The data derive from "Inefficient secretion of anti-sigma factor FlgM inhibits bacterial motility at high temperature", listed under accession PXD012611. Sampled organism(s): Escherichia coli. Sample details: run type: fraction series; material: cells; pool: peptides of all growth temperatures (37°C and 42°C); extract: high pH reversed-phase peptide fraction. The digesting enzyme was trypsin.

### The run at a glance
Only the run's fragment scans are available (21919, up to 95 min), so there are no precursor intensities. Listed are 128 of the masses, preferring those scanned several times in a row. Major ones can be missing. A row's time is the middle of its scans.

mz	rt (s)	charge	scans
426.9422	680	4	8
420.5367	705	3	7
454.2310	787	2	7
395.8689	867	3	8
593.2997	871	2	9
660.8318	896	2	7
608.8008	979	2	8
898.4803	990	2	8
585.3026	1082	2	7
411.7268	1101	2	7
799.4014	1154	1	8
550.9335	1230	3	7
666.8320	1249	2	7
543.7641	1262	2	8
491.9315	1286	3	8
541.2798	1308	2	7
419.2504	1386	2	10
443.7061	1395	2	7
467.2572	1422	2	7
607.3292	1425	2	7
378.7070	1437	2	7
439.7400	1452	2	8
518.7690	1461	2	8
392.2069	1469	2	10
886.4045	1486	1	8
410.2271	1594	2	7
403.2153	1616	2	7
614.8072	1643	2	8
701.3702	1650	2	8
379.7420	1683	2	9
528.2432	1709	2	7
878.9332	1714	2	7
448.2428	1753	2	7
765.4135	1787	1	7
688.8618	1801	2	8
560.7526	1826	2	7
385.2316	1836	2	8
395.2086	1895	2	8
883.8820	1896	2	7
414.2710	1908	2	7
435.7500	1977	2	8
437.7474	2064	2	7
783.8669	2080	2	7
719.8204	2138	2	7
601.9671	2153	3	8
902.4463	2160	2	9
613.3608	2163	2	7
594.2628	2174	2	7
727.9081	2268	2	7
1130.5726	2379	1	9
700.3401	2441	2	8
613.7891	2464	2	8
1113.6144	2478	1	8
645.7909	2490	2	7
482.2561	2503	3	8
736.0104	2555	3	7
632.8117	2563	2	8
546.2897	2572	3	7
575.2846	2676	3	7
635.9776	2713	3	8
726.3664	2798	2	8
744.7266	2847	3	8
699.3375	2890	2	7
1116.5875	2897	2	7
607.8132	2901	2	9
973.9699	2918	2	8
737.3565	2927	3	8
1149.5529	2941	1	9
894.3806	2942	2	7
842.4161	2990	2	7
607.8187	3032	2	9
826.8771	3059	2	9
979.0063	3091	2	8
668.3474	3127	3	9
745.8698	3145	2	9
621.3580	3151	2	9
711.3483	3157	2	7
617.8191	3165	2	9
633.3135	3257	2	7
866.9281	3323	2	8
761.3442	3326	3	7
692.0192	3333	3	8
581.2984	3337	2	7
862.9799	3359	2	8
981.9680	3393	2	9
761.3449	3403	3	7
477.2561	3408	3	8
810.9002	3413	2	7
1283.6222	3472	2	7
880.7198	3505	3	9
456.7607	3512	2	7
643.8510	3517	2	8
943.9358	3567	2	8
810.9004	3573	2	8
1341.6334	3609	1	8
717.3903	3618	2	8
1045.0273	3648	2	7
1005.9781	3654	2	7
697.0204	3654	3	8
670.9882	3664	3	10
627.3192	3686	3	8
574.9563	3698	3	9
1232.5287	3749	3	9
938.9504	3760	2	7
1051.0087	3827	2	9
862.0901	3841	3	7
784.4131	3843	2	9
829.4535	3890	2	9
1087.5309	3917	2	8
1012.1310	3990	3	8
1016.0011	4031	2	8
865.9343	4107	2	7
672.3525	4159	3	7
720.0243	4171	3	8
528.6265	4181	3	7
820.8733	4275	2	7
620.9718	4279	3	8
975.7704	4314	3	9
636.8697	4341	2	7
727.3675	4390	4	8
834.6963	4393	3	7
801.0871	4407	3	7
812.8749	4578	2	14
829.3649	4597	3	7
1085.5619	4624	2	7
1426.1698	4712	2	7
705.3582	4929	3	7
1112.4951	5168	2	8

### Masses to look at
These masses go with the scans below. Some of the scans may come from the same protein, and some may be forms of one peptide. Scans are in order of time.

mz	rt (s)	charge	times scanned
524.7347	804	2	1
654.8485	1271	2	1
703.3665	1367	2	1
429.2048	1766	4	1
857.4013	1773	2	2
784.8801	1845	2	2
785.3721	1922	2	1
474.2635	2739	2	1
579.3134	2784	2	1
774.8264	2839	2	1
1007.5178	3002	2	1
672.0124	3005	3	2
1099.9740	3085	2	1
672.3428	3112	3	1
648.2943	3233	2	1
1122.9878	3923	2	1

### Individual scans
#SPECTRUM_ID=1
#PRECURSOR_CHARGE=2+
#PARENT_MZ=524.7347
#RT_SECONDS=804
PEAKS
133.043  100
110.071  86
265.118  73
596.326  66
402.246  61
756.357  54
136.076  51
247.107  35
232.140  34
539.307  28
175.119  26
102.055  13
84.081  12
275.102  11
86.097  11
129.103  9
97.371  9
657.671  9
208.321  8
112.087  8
Matched peaks: y1 = 175.119, y2 = 232.140, y4 = 402.246, y5 = 539.307, y6 = 596.326, y7 = 756.357, b2-H2O = 275.102, a1 = 102.055, a2 = 265.118, L/I immonium = 86.097, H immonium = 110.071, R-NH3 immonium = 112.087, C(cam) immonium = 133.043, Y immonium = 136.076
Best candidate: EYC[Carbamidomethyl]GHGIGR [high]

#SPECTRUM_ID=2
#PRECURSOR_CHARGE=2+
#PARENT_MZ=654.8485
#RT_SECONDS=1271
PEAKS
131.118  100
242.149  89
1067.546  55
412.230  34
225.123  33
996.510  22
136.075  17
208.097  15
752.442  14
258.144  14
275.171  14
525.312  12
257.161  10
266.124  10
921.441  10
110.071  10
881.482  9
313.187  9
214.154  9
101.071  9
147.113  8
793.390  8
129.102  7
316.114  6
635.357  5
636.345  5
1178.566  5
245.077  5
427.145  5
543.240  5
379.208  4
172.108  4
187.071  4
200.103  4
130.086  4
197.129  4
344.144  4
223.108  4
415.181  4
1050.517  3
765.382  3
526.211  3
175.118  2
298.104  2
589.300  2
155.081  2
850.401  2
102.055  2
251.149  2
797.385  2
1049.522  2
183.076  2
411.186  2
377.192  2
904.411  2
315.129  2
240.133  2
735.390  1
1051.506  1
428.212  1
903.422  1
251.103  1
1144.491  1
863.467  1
Matched peaks: y1 = 147.113, y2 = 275.171, y3 = 412.230, y4 = 525.312, y6 = 752.442, y7 = 881.482, y8 = 996.510, y9 = 1067.546, b2 = 242.149, b3 = 313.187, b4 = 428.212, y1-H2O = 129.102, y1-NH3 = 130.086, y2-H2O = 257.161, y2-NH3 = 258.144, y5-NH3 = 636.345, y7-H2O = 863.467, y9-NH3 = 1050.517, y10-H2O^2 = 589.300, b2-NH3 = 225.123, b4-NH3 = 411.186, a2 = 214.154, int. QA-CO = 172.108, int. AD = 187.071, int. QA = 200.103, int. DE = 245.077, int. LH = 251.149, int. HQ = 266.124, int. ADE-H2O = 298.104, int. QAD = 315.129, int. ADE = 316.114, int. DEV = 344.144, int. QLH = 379.208, int. ADEV = 415.181, Q immonium = 101.071, E immonium = 102.055, H immonium = 110.071
Best candidate: LQADEVQLHQK [high]

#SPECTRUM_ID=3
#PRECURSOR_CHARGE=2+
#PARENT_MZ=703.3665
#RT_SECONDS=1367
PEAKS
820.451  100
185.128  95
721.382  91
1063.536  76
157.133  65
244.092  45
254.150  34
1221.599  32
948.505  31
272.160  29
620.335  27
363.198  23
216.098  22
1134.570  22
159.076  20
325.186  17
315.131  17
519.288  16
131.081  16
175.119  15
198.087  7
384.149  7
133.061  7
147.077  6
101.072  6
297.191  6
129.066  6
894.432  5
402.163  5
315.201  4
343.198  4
Matched peaks: y1 = 175.119, y3 = 363.198, y5 = 519.288, y6 = 620.335, y7 = 721.382, y8 = 820.451, y9 = 948.505, y10 = 1063.536, y11 = 1134.570, y12 = 1221.599, b2 = 185.128, b3 = 272.160, b4 = 343.198, b3-H2O = 254.150, b4-H2O = 325.186, a2 = 157.133, a4 = 315.201, int. AS-CO = 131.081, int. AS = 159.076, int. N[Deamidated]Q-CO = 216.098, int. N[Deamidated]Q = 244.092, int. AN[Deamidated]Q = 315.131, int. SAN[Deamidated]Q = 402.163, Q immonium = 101.072
Best candidate: IASAN[Deamidated]QVTTGVTSR [high]

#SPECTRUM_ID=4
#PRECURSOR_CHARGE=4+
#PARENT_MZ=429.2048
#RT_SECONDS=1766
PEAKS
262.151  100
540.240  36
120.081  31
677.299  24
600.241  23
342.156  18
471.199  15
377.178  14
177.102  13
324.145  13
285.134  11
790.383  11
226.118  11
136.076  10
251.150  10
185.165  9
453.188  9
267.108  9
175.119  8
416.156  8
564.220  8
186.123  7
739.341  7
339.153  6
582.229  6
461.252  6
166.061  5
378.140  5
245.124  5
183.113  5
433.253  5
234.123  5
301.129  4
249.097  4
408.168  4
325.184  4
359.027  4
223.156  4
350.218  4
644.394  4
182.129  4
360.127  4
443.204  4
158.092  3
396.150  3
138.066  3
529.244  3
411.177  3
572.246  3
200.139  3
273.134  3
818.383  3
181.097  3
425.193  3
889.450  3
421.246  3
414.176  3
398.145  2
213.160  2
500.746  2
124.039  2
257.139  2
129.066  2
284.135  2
Matched peaks: y1 = 175.119, y2 = 262.151, y3 = 377.178, y4 = 540.240, y5 = 677.299, y5^2 = 339.153, y6 = 790.383, y7 = 889.450, b3 = 342.156, b4 = 471.199, b5 = 600.241, y1-NH3 = 158.092, y2-NH3 = 245.124, y8-NH3^2 = 500.746, b3-H2O = 324.145, b4-H2O = 453.188, b5-H2O = 582.229, a2 = 177.102, a4 = 443.204, a5 = 572.246, int. VL-CO = 185.165, int. VL = 213.160, int. LH-CO = 223.156, int. PQ = 226.118, int. HE-H2O = 249.097, int. LH = 251.150, int. FH-CO = 257.139, int. HE = 267.108, int. HY-CO = 273.134, int. FH = 285.134, int. HY = 301.129, int. PQV = 325.184, int. VLH = 350.218, int. HEE-H2O = 378.140, int. HEE = 396.150, int. FHE = 414.176, int. HYD = 416.156, int. LHYD = 529.244, F immonium = 120.081, Y immonium = 136.076
Best candidate: GFHEEPQVLHYDSR [high]

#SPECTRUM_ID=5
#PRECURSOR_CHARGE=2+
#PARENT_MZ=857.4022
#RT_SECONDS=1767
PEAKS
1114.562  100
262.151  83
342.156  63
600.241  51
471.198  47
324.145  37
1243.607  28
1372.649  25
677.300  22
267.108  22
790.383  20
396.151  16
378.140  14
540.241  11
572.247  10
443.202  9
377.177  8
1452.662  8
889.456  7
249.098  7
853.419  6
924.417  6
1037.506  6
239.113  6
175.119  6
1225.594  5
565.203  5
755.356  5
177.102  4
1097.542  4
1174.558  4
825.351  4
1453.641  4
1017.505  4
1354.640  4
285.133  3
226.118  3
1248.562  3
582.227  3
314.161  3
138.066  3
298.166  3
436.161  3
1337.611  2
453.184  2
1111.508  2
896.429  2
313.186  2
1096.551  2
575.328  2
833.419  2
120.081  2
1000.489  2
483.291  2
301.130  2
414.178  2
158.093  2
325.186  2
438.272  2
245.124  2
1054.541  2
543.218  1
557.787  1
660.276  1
The same neutral mass as scan 4, at another charge and at about the same time. Shared peaks include that scan's b5, y1, y2, y3, y4, y5, y6 and y7.
Matched peaks: y1 = 175.119, y2 = 262.151, y3 = 377.177, y4 = 540.241, y5 = 677.300, y6 = 790.383, y7 = 889.456, y8 = 1017.505, y9 = 1114.562, y9^2 = 557.787, y10 = 1243.607, y11 = 1372.649, y12^2 = 755.356, b3 = 342.156, b4 = 471.198, b5 = 600.241, b7 = 825.351, b8 = 924.417, b9 = 1037.506, b10 = 1174.558, b12 = 1452.662, y1-NH3 = 158.093, y2-NH3 = 245.124, y5-NH3 = 660.276, y8-NH3 = 1000.489, y9-H2O = 1096.551, y9-NH3 = 1097.542, y10-H2O = 1225.594, y11-H2O = 1354.640, b3-H2O = 324.145, b4-H2O = 453.184, b5-H2O = 582.227, a2 = 177.102, a3 = 314.161, a4 = 443.202, a5 = 572.247, a8 = 896.429, int. PQ = 226.118, int. HE-CO = 239.113, int. HE-H2O = 249.098, int. HE = 267.108, int. FH = 285.133, int. HY = 301.130, int. PQV = 325.186, int. HEE-H2O = 378.140, int. HEE = 396.151, int. FHE = 414.178, int. PQVL = 438.272, int. FHEE = 543.218, int. PQVLH = 575.328, F immonium = 120.081
Best candidate: GFHEEPQVLHYDSR [high]

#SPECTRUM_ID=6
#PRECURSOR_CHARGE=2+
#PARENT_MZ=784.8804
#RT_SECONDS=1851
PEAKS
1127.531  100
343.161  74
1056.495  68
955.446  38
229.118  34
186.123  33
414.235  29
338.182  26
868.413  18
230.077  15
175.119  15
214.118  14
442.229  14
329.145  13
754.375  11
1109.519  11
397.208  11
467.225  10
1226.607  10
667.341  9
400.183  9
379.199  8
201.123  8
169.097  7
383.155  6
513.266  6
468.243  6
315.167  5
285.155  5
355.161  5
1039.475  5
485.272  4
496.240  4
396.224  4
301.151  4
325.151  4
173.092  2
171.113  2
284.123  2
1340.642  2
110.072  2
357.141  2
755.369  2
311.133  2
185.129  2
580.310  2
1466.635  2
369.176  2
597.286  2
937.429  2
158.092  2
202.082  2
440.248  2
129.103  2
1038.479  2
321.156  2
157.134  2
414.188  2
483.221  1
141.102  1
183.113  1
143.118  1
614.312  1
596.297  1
Matched peaks: y1 = 175.119, y2 = 338.182, y3 = 467.225, y4 = 580.310, y5 = 667.341, y6 = 754.375, y7 = 868.413, y8 = 955.446, y9 = 1056.495, y10 = 1127.531, y11 = 1226.607, y12 = 1340.642, b2 = 229.118, b3 = 343.161, b4 = 442.229, b5 = 513.266, b6 = 614.312, y1-NH3 = 158.092, y2-NH3 = 321.156, y8-H2O = 937.429, y9-H2O = 1038.479, y9-NH3 = 1039.475, y10-H2O = 1109.519, b3-H2O = 325.151, b5-NH3 = 496.240, b6-NH3 = 597.286, a2 = 201.123, a3 = 315.167, a4 = 414.235, a5 = 485.272, int. VA-CO = 143.118, int. VA = 171.113, int. AT = 173.092, int. NV-CO = 186.123, int. SN = 202.082, int. NV = 214.118, int. DN = 230.077, int. NVA = 285.155, int. DNV = 329.145, int. DNVA = 400.183
Best candidate: LDNVATSNSSIEYR [high]

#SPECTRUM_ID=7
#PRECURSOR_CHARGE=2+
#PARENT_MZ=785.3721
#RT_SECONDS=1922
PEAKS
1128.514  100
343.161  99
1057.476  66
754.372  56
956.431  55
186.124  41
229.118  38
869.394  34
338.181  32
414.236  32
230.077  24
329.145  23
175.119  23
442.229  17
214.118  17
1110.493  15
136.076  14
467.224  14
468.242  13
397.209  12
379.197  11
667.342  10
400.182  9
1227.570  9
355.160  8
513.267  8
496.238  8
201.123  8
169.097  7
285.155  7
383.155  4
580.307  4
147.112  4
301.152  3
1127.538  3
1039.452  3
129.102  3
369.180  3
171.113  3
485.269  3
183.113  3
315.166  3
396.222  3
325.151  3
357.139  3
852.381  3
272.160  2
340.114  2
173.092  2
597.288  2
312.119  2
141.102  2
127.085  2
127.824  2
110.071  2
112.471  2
Against scan 6, this peptide measures about 0.98 Da heavier. The peaks in common include that scan's b4, b5, y1, y2, y3, y4, y5 and y6. Moved by the same mass: scan 6's y7 to 869.394, y8 to 956.431, y9 to 1057.476, y10 to 1128.514.
Matched peaks: y1 = 175.119, y2 = 338.181, y3 = 467.224, y4 = 580.307, y5 = 667.342, y6 = 754.372, y7 = 869.394, y8 = 956.431, y9 = 1057.476, y10 = 1128.514, b2 = 229.118, b3 = 343.161, b4 = 442.229, b5 = 513.267, b3-H2O = 325.151, b5-NH3 = 496.238, b6-NH3 = 597.288, a2 = 201.123, a3 = 315.166, a4 = 414.236, a5 = 485.269, int. VA = 171.113, int. AT = 173.092, int. NV-CO = 186.124, int. NV = 214.118, int. DN = 230.077, int. VAT = 272.160, int. NVA = 285.155, int. DNV = 329.145, int. DNVA = 400.182, Y immonium = 136.076
Best candidate: LDNVATSN[Deamidated]SSIEYR [high]

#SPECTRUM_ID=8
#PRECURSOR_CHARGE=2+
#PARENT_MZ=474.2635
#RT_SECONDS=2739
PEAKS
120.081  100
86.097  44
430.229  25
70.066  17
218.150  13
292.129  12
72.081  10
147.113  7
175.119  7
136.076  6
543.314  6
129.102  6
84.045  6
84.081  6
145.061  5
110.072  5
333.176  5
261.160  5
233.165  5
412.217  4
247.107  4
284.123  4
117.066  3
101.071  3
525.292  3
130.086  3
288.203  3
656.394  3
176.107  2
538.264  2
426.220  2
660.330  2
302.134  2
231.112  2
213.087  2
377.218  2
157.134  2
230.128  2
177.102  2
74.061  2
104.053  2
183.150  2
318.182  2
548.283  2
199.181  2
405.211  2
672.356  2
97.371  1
Matched peaks: y1 = 147.113, y2 = 218.150, y3 = 333.176, y4 = 430.229, y5 = 543.314, y6 = 656.394, b2 = 145.061, b3 = 292.129, b4 = 405.211, y1-H2O = 129.102, y1-NH3 = 130.086, y4-H2O = 412.217, a2 = 117.066, a4 = 377.218, int. PN[Deamidated] = 213.087, int. FL-CO = 233.165, int. FL = 261.160, int. PN[Deamidated]A = 284.123, int. GFL = 318.182, P immonium = 70.066, K-NH3 immonium = 84.081, L/I immonium = 86.097, F immonium = 120.081
Best candidate: SGFLIPN[Deamidated]AK [high]

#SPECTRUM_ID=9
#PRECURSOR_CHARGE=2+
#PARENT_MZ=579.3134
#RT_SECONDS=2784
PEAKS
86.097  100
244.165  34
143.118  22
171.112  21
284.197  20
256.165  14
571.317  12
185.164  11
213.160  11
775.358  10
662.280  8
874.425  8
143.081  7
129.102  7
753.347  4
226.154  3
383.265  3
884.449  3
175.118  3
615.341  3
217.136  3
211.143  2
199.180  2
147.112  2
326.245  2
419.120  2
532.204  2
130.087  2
Matched peaks: y1 = 147.112, y2 = 244.165, y6 = 662.280, y7 = 775.358, y8 = 874.425, b2 = 171.112, b3 = 284.197, b4 = 383.265, y1-H2O = 129.102, y1-NH3 = 130.087, y2-H2O = 226.154, a2 = 143.118, int. VI-CO = 185.164, int. VI = 213.160, int. IVI = 326.245, int. MGDD = 419.120, L/I immonium = 86.097
Best candidate: AVIVIMGDDPK [high]

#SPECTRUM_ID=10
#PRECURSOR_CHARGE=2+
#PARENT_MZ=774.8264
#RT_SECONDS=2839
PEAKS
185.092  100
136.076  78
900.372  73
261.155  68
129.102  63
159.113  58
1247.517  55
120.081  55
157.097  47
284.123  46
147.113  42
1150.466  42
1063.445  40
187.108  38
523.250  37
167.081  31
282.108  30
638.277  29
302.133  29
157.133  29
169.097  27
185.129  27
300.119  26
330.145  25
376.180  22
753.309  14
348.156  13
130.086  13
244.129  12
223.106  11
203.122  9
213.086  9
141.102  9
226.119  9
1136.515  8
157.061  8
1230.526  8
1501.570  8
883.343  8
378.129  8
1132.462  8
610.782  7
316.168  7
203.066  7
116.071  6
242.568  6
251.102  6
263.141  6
Matched peaks: y1 = 147.113, y2 = 261.155, y3 = 376.180, y4 = 523.250, y5 = 638.277, y6 = 753.309, y7 = 900.372, y8 = 1063.445, y9 = 1150.466, y10 = 1247.517, b2 = 187.108, b3 = 302.133, y1-H2O = 129.102, y1-NH3 = 130.086, y2-NH3 = 244.129, y7-NH3 = 883.343, y9-H2O = 1132.462, b2-H2O = 169.097, b3-H2O = 284.123, a2 = 159.113, int. PS-CO = 157.097, int. PS-H2O = 167.081, int. PS = 185.092, int. SD = 203.066, int. DP = 213.086, int. SY-CO = 223.106, int. SY = 251.102, int. SDP-H2O = 282.108, int. SDP = 300.119, int. PSY-H2O = 330.145, int. PSY = 348.156, int. FN[Deamidated]D = 378.129, F immonium = 120.081, Y immonium = 136.076
Best candidate: VSDPSYFN[Deamidated]DFDNK [high]

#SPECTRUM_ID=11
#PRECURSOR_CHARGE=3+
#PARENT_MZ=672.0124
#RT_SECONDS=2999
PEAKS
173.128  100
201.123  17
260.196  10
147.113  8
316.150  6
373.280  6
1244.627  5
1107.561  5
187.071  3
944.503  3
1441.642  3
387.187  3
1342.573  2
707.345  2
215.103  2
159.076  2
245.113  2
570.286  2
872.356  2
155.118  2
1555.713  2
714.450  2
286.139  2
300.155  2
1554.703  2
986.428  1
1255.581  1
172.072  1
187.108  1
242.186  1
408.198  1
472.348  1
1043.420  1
Matched peaks: y1 = 147.113, y2 = 260.196, y3 = 373.280, y4 = 472.348, y6 = 714.450, y8 = 944.503, y9 = 1107.561, y10 = 1244.627, b2 = 201.123, b3 = 316.150, b4 = 387.187, y2-H2O = 242.186, a2 = 173.128, int. DA-CO = 159.076, int. GN = 172.072, int. DA = 187.071, int. VD-CO = 187.108, int. VD = 215.103, int. VDA = 286.139, int. DAL = 300.155, int. GNVH = 408.198
Best candidate: TVDALGNVHYDDNQVILK [high]

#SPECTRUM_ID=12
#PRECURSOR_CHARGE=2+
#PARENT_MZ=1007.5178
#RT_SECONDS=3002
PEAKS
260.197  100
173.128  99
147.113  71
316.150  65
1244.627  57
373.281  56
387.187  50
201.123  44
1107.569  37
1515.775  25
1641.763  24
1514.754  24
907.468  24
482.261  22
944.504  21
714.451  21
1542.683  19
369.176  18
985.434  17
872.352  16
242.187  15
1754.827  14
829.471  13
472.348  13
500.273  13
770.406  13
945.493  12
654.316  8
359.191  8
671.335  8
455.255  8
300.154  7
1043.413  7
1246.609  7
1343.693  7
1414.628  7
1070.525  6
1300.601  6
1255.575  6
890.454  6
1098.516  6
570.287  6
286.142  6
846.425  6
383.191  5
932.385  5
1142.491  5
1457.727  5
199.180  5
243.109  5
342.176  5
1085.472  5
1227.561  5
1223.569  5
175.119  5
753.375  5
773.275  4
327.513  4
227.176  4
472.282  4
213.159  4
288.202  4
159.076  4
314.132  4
Same neutral mass as scan 11, in a different charge state and at about the same time. Recurring here: that scan's y1, y2, y3, y4, y6, y8, y9 and y10.
Matched peaks: y1 = 147.113, y2 = 260.197, y3 = 373.281, y4 = 472.348, y6 = 714.451, y7 = 829.471, y8 = 944.504, y9 = 1107.569, y10 = 1244.627, y11 = 1343.693, y12 = 1457.727, y13 = 1514.754, b2 = 201.123, b3 = 316.150, b4 = 387.187, b5 = 500.273, b7 = 671.335, b8 = 770.406, b9 = 907.468, b10 = 1070.525, b13 = 1414.628, b14 = 1542.683, b15 = 1641.763, b16 = 1754.827, y2-H2O = 242.187, b4-H2O = 369.176, b5-H2O = 482.261, b8-NH3 = 753.375, a2 = 173.128, a4 = 359.191, int. IL-CO = 199.180, int. VI = 213.159, int. IL = 227.176, int. NQ = 243.109, int. VDA = 286.142, int. DAL = 300.154, int. NQV = 342.176
Best candidate: TVDALGNVHYDDNQVILK [high]

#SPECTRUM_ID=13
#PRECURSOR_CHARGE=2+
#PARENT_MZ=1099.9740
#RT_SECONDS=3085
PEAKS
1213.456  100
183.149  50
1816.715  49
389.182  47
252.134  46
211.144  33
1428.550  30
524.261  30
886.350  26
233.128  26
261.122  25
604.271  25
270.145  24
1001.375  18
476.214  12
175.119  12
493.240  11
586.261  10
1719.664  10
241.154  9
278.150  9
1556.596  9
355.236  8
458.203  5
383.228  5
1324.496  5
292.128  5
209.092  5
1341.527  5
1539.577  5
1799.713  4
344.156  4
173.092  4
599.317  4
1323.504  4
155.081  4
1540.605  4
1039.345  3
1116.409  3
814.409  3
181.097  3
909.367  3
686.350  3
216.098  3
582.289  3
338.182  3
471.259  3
Matched peaks: y1 = 175.119, y2 = 338.182, y3 = 524.261, y6 = 886.350, y7 = 1001.375, y8 = 1116.409, y9 = 1213.456, y10 = 1341.527, y11 = 1428.550, y12 = 1556.596, y13 = 1719.664, y14 = 1816.715, b2 = 173.092, b3 = 270.145, b4 = 383.228, y10-H2O = 1323.504, y10-NH3 = 1324.496, y12-NH3 = 1539.577, y14-NH3 = 1799.713, b2-H2O = 155.081, b3-H2O = 252.134, a4 = 355.236, int. PL-CO = 183.149, int. PL = 211.144, int. QS = 216.098, int. PY-CO = 233.128, int. PY = 261.122, int. YQ = 292.128, int. QSQ = 344.156, int. PYQ = 389.182, int. PLPY = 471.259, int. PYQS = 476.214, int. PLPYQ = 599.317, int. PYQSQ = 604.271, int. PLPYQS = 686.350
Best candidate: ATPLPYQSQPDDSC[Carbamidomethyl]DWYR [high]

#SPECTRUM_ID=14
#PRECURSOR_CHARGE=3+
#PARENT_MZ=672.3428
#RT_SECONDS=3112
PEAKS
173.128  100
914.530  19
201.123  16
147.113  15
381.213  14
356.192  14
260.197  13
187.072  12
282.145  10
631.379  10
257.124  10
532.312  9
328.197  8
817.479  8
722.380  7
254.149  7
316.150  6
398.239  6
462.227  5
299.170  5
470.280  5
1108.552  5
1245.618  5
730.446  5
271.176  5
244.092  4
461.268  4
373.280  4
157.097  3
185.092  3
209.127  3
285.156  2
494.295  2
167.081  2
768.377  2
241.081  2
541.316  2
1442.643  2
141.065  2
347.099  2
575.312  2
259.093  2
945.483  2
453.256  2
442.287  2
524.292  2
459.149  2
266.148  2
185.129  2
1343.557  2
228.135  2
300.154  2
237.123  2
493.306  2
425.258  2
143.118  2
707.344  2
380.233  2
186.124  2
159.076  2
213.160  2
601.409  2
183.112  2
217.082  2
Compared with scan 12, this peptide measures about 0.99 Da heavier. Recurring here: that scan's b2, b3, y1, y2 and y3. Moved by the same mass: that scan's y8 to 945.483, y9 to 1108.552, y10 to 1245.618.
Matched peaks: y1 = 147.113, y2 = 260.197, y3 = 373.280, y8 = 945.483, y9 = 1108.552, y10 = 1245.618, b2 = 201.123, b3 = 316.150, b2-H2O = 183.112, a2 = 173.128, int. DA-CO = 159.076, int. AL = 185.129, int. DA = 187.072, int. VI = 213.160, int. QV = 228.135, int. N[Deamidated]Q = 244.092, int. LGN = 285.156, int. DAL = 300.154, int. ALGN = 356.192
Best candidate: TVDALGNVHYDDN[Deamidated]QVILK [medium] / TVDALGNVHYDDNQ[Deamidated]VILK [very low]
The fragments leave the site open.

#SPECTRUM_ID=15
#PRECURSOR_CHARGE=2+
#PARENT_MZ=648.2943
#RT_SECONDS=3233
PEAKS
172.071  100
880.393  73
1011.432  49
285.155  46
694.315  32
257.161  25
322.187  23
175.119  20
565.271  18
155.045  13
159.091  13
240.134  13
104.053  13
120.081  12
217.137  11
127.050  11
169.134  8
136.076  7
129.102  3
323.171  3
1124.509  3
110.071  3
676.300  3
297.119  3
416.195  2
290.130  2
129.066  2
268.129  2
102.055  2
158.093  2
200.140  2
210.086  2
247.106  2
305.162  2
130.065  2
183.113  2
Matched peaks: y1 = 175.119, y2 = 322.187, y4 = 565.271, y5 = 694.315, y6 = 880.393, y7 = 1011.432, y8 = 1124.509, b2 = 172.071, b3 = 285.155, b4 = 416.195, y1-NH3 = 158.093, y2-NH3 = 305.162, y5-H2O = 676.300, b2-NH3 = 155.045, b3-NH3 = 268.129, a3 = 257.161, E immonium = 102.055, M immonium = 104.053, F immonium = 120.081, W immonium = 159.091
Best candidate: GNIMWENEFR [high]

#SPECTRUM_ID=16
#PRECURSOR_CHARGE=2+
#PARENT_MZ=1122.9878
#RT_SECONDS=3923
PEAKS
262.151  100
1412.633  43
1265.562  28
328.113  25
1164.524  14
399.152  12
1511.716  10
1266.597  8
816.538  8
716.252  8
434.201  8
Matched peaks: y2 = 262.151, y4 = 434.201, y11 = 1164.524, y12 = 1265.562, y13 = 1412.633, y14 = 1511.716, b7-H2O = 716.252, int. PDD = 328.113, int. PDDA = 399.152
Best candidate: GDYPDDAVFTGSVDIMQGN[Deamidated]SR [fairly high]

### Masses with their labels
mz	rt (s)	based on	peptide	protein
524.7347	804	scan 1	EYC[Carbamidomethyl]GHGIGR	map
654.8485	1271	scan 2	LQADEVQLHQK	lptD
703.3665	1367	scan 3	IASAN[Deamidated]QVTTGVTSR	lptD
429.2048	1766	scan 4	GFHEEPQVLHYDSR	map
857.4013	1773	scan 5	GFHEEPQVLHYDSR	map
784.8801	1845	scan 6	LDNVATSNSSIEYR	lptD
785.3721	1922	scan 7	LDNVATSN[Deamidated]SSIEYR	lptD
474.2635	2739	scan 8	SGFLIPN[Deamidated]AK	lptD
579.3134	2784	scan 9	AVIVIMGDDPK	dcrB
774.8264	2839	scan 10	VSDPSYFN[Deamidated]DFDNK	lptD
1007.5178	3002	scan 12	TVDALGNVHYDDNQVILK	lptD
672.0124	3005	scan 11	TVDALGNVHYDDNQVILK	lptD
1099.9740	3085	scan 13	ATPLPYQSQPDDSC[Carbamidomethyl]DWYR	gudD
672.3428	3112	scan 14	TVDALGNVHYDDN[Deamidated]QVILK (uncertain)	lptD, if the peptide is right
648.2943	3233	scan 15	GNIMWENEFR	lptD
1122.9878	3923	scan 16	GDYPDDAVFTGSVDIMQGN[Deamidated]SR	lptD

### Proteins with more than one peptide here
- Scans 1, 4 and 5: 2 peptides of Methionine aminopeptidase (map, P0AE20). These scans cover residues 167-189 of its 264 residues.
- Scans 2, 3, 6, 7, 8, 10, 11, 12, 15 and 16: 8 peptides of LPS-assembly protein LptD (lptD, Q8XA13). These scans cover residues 61-92, 103-120, 226-234, 268-277, 334-346, 552-565 and 632-645 of its 784 residues. Scan 14 may belong here too.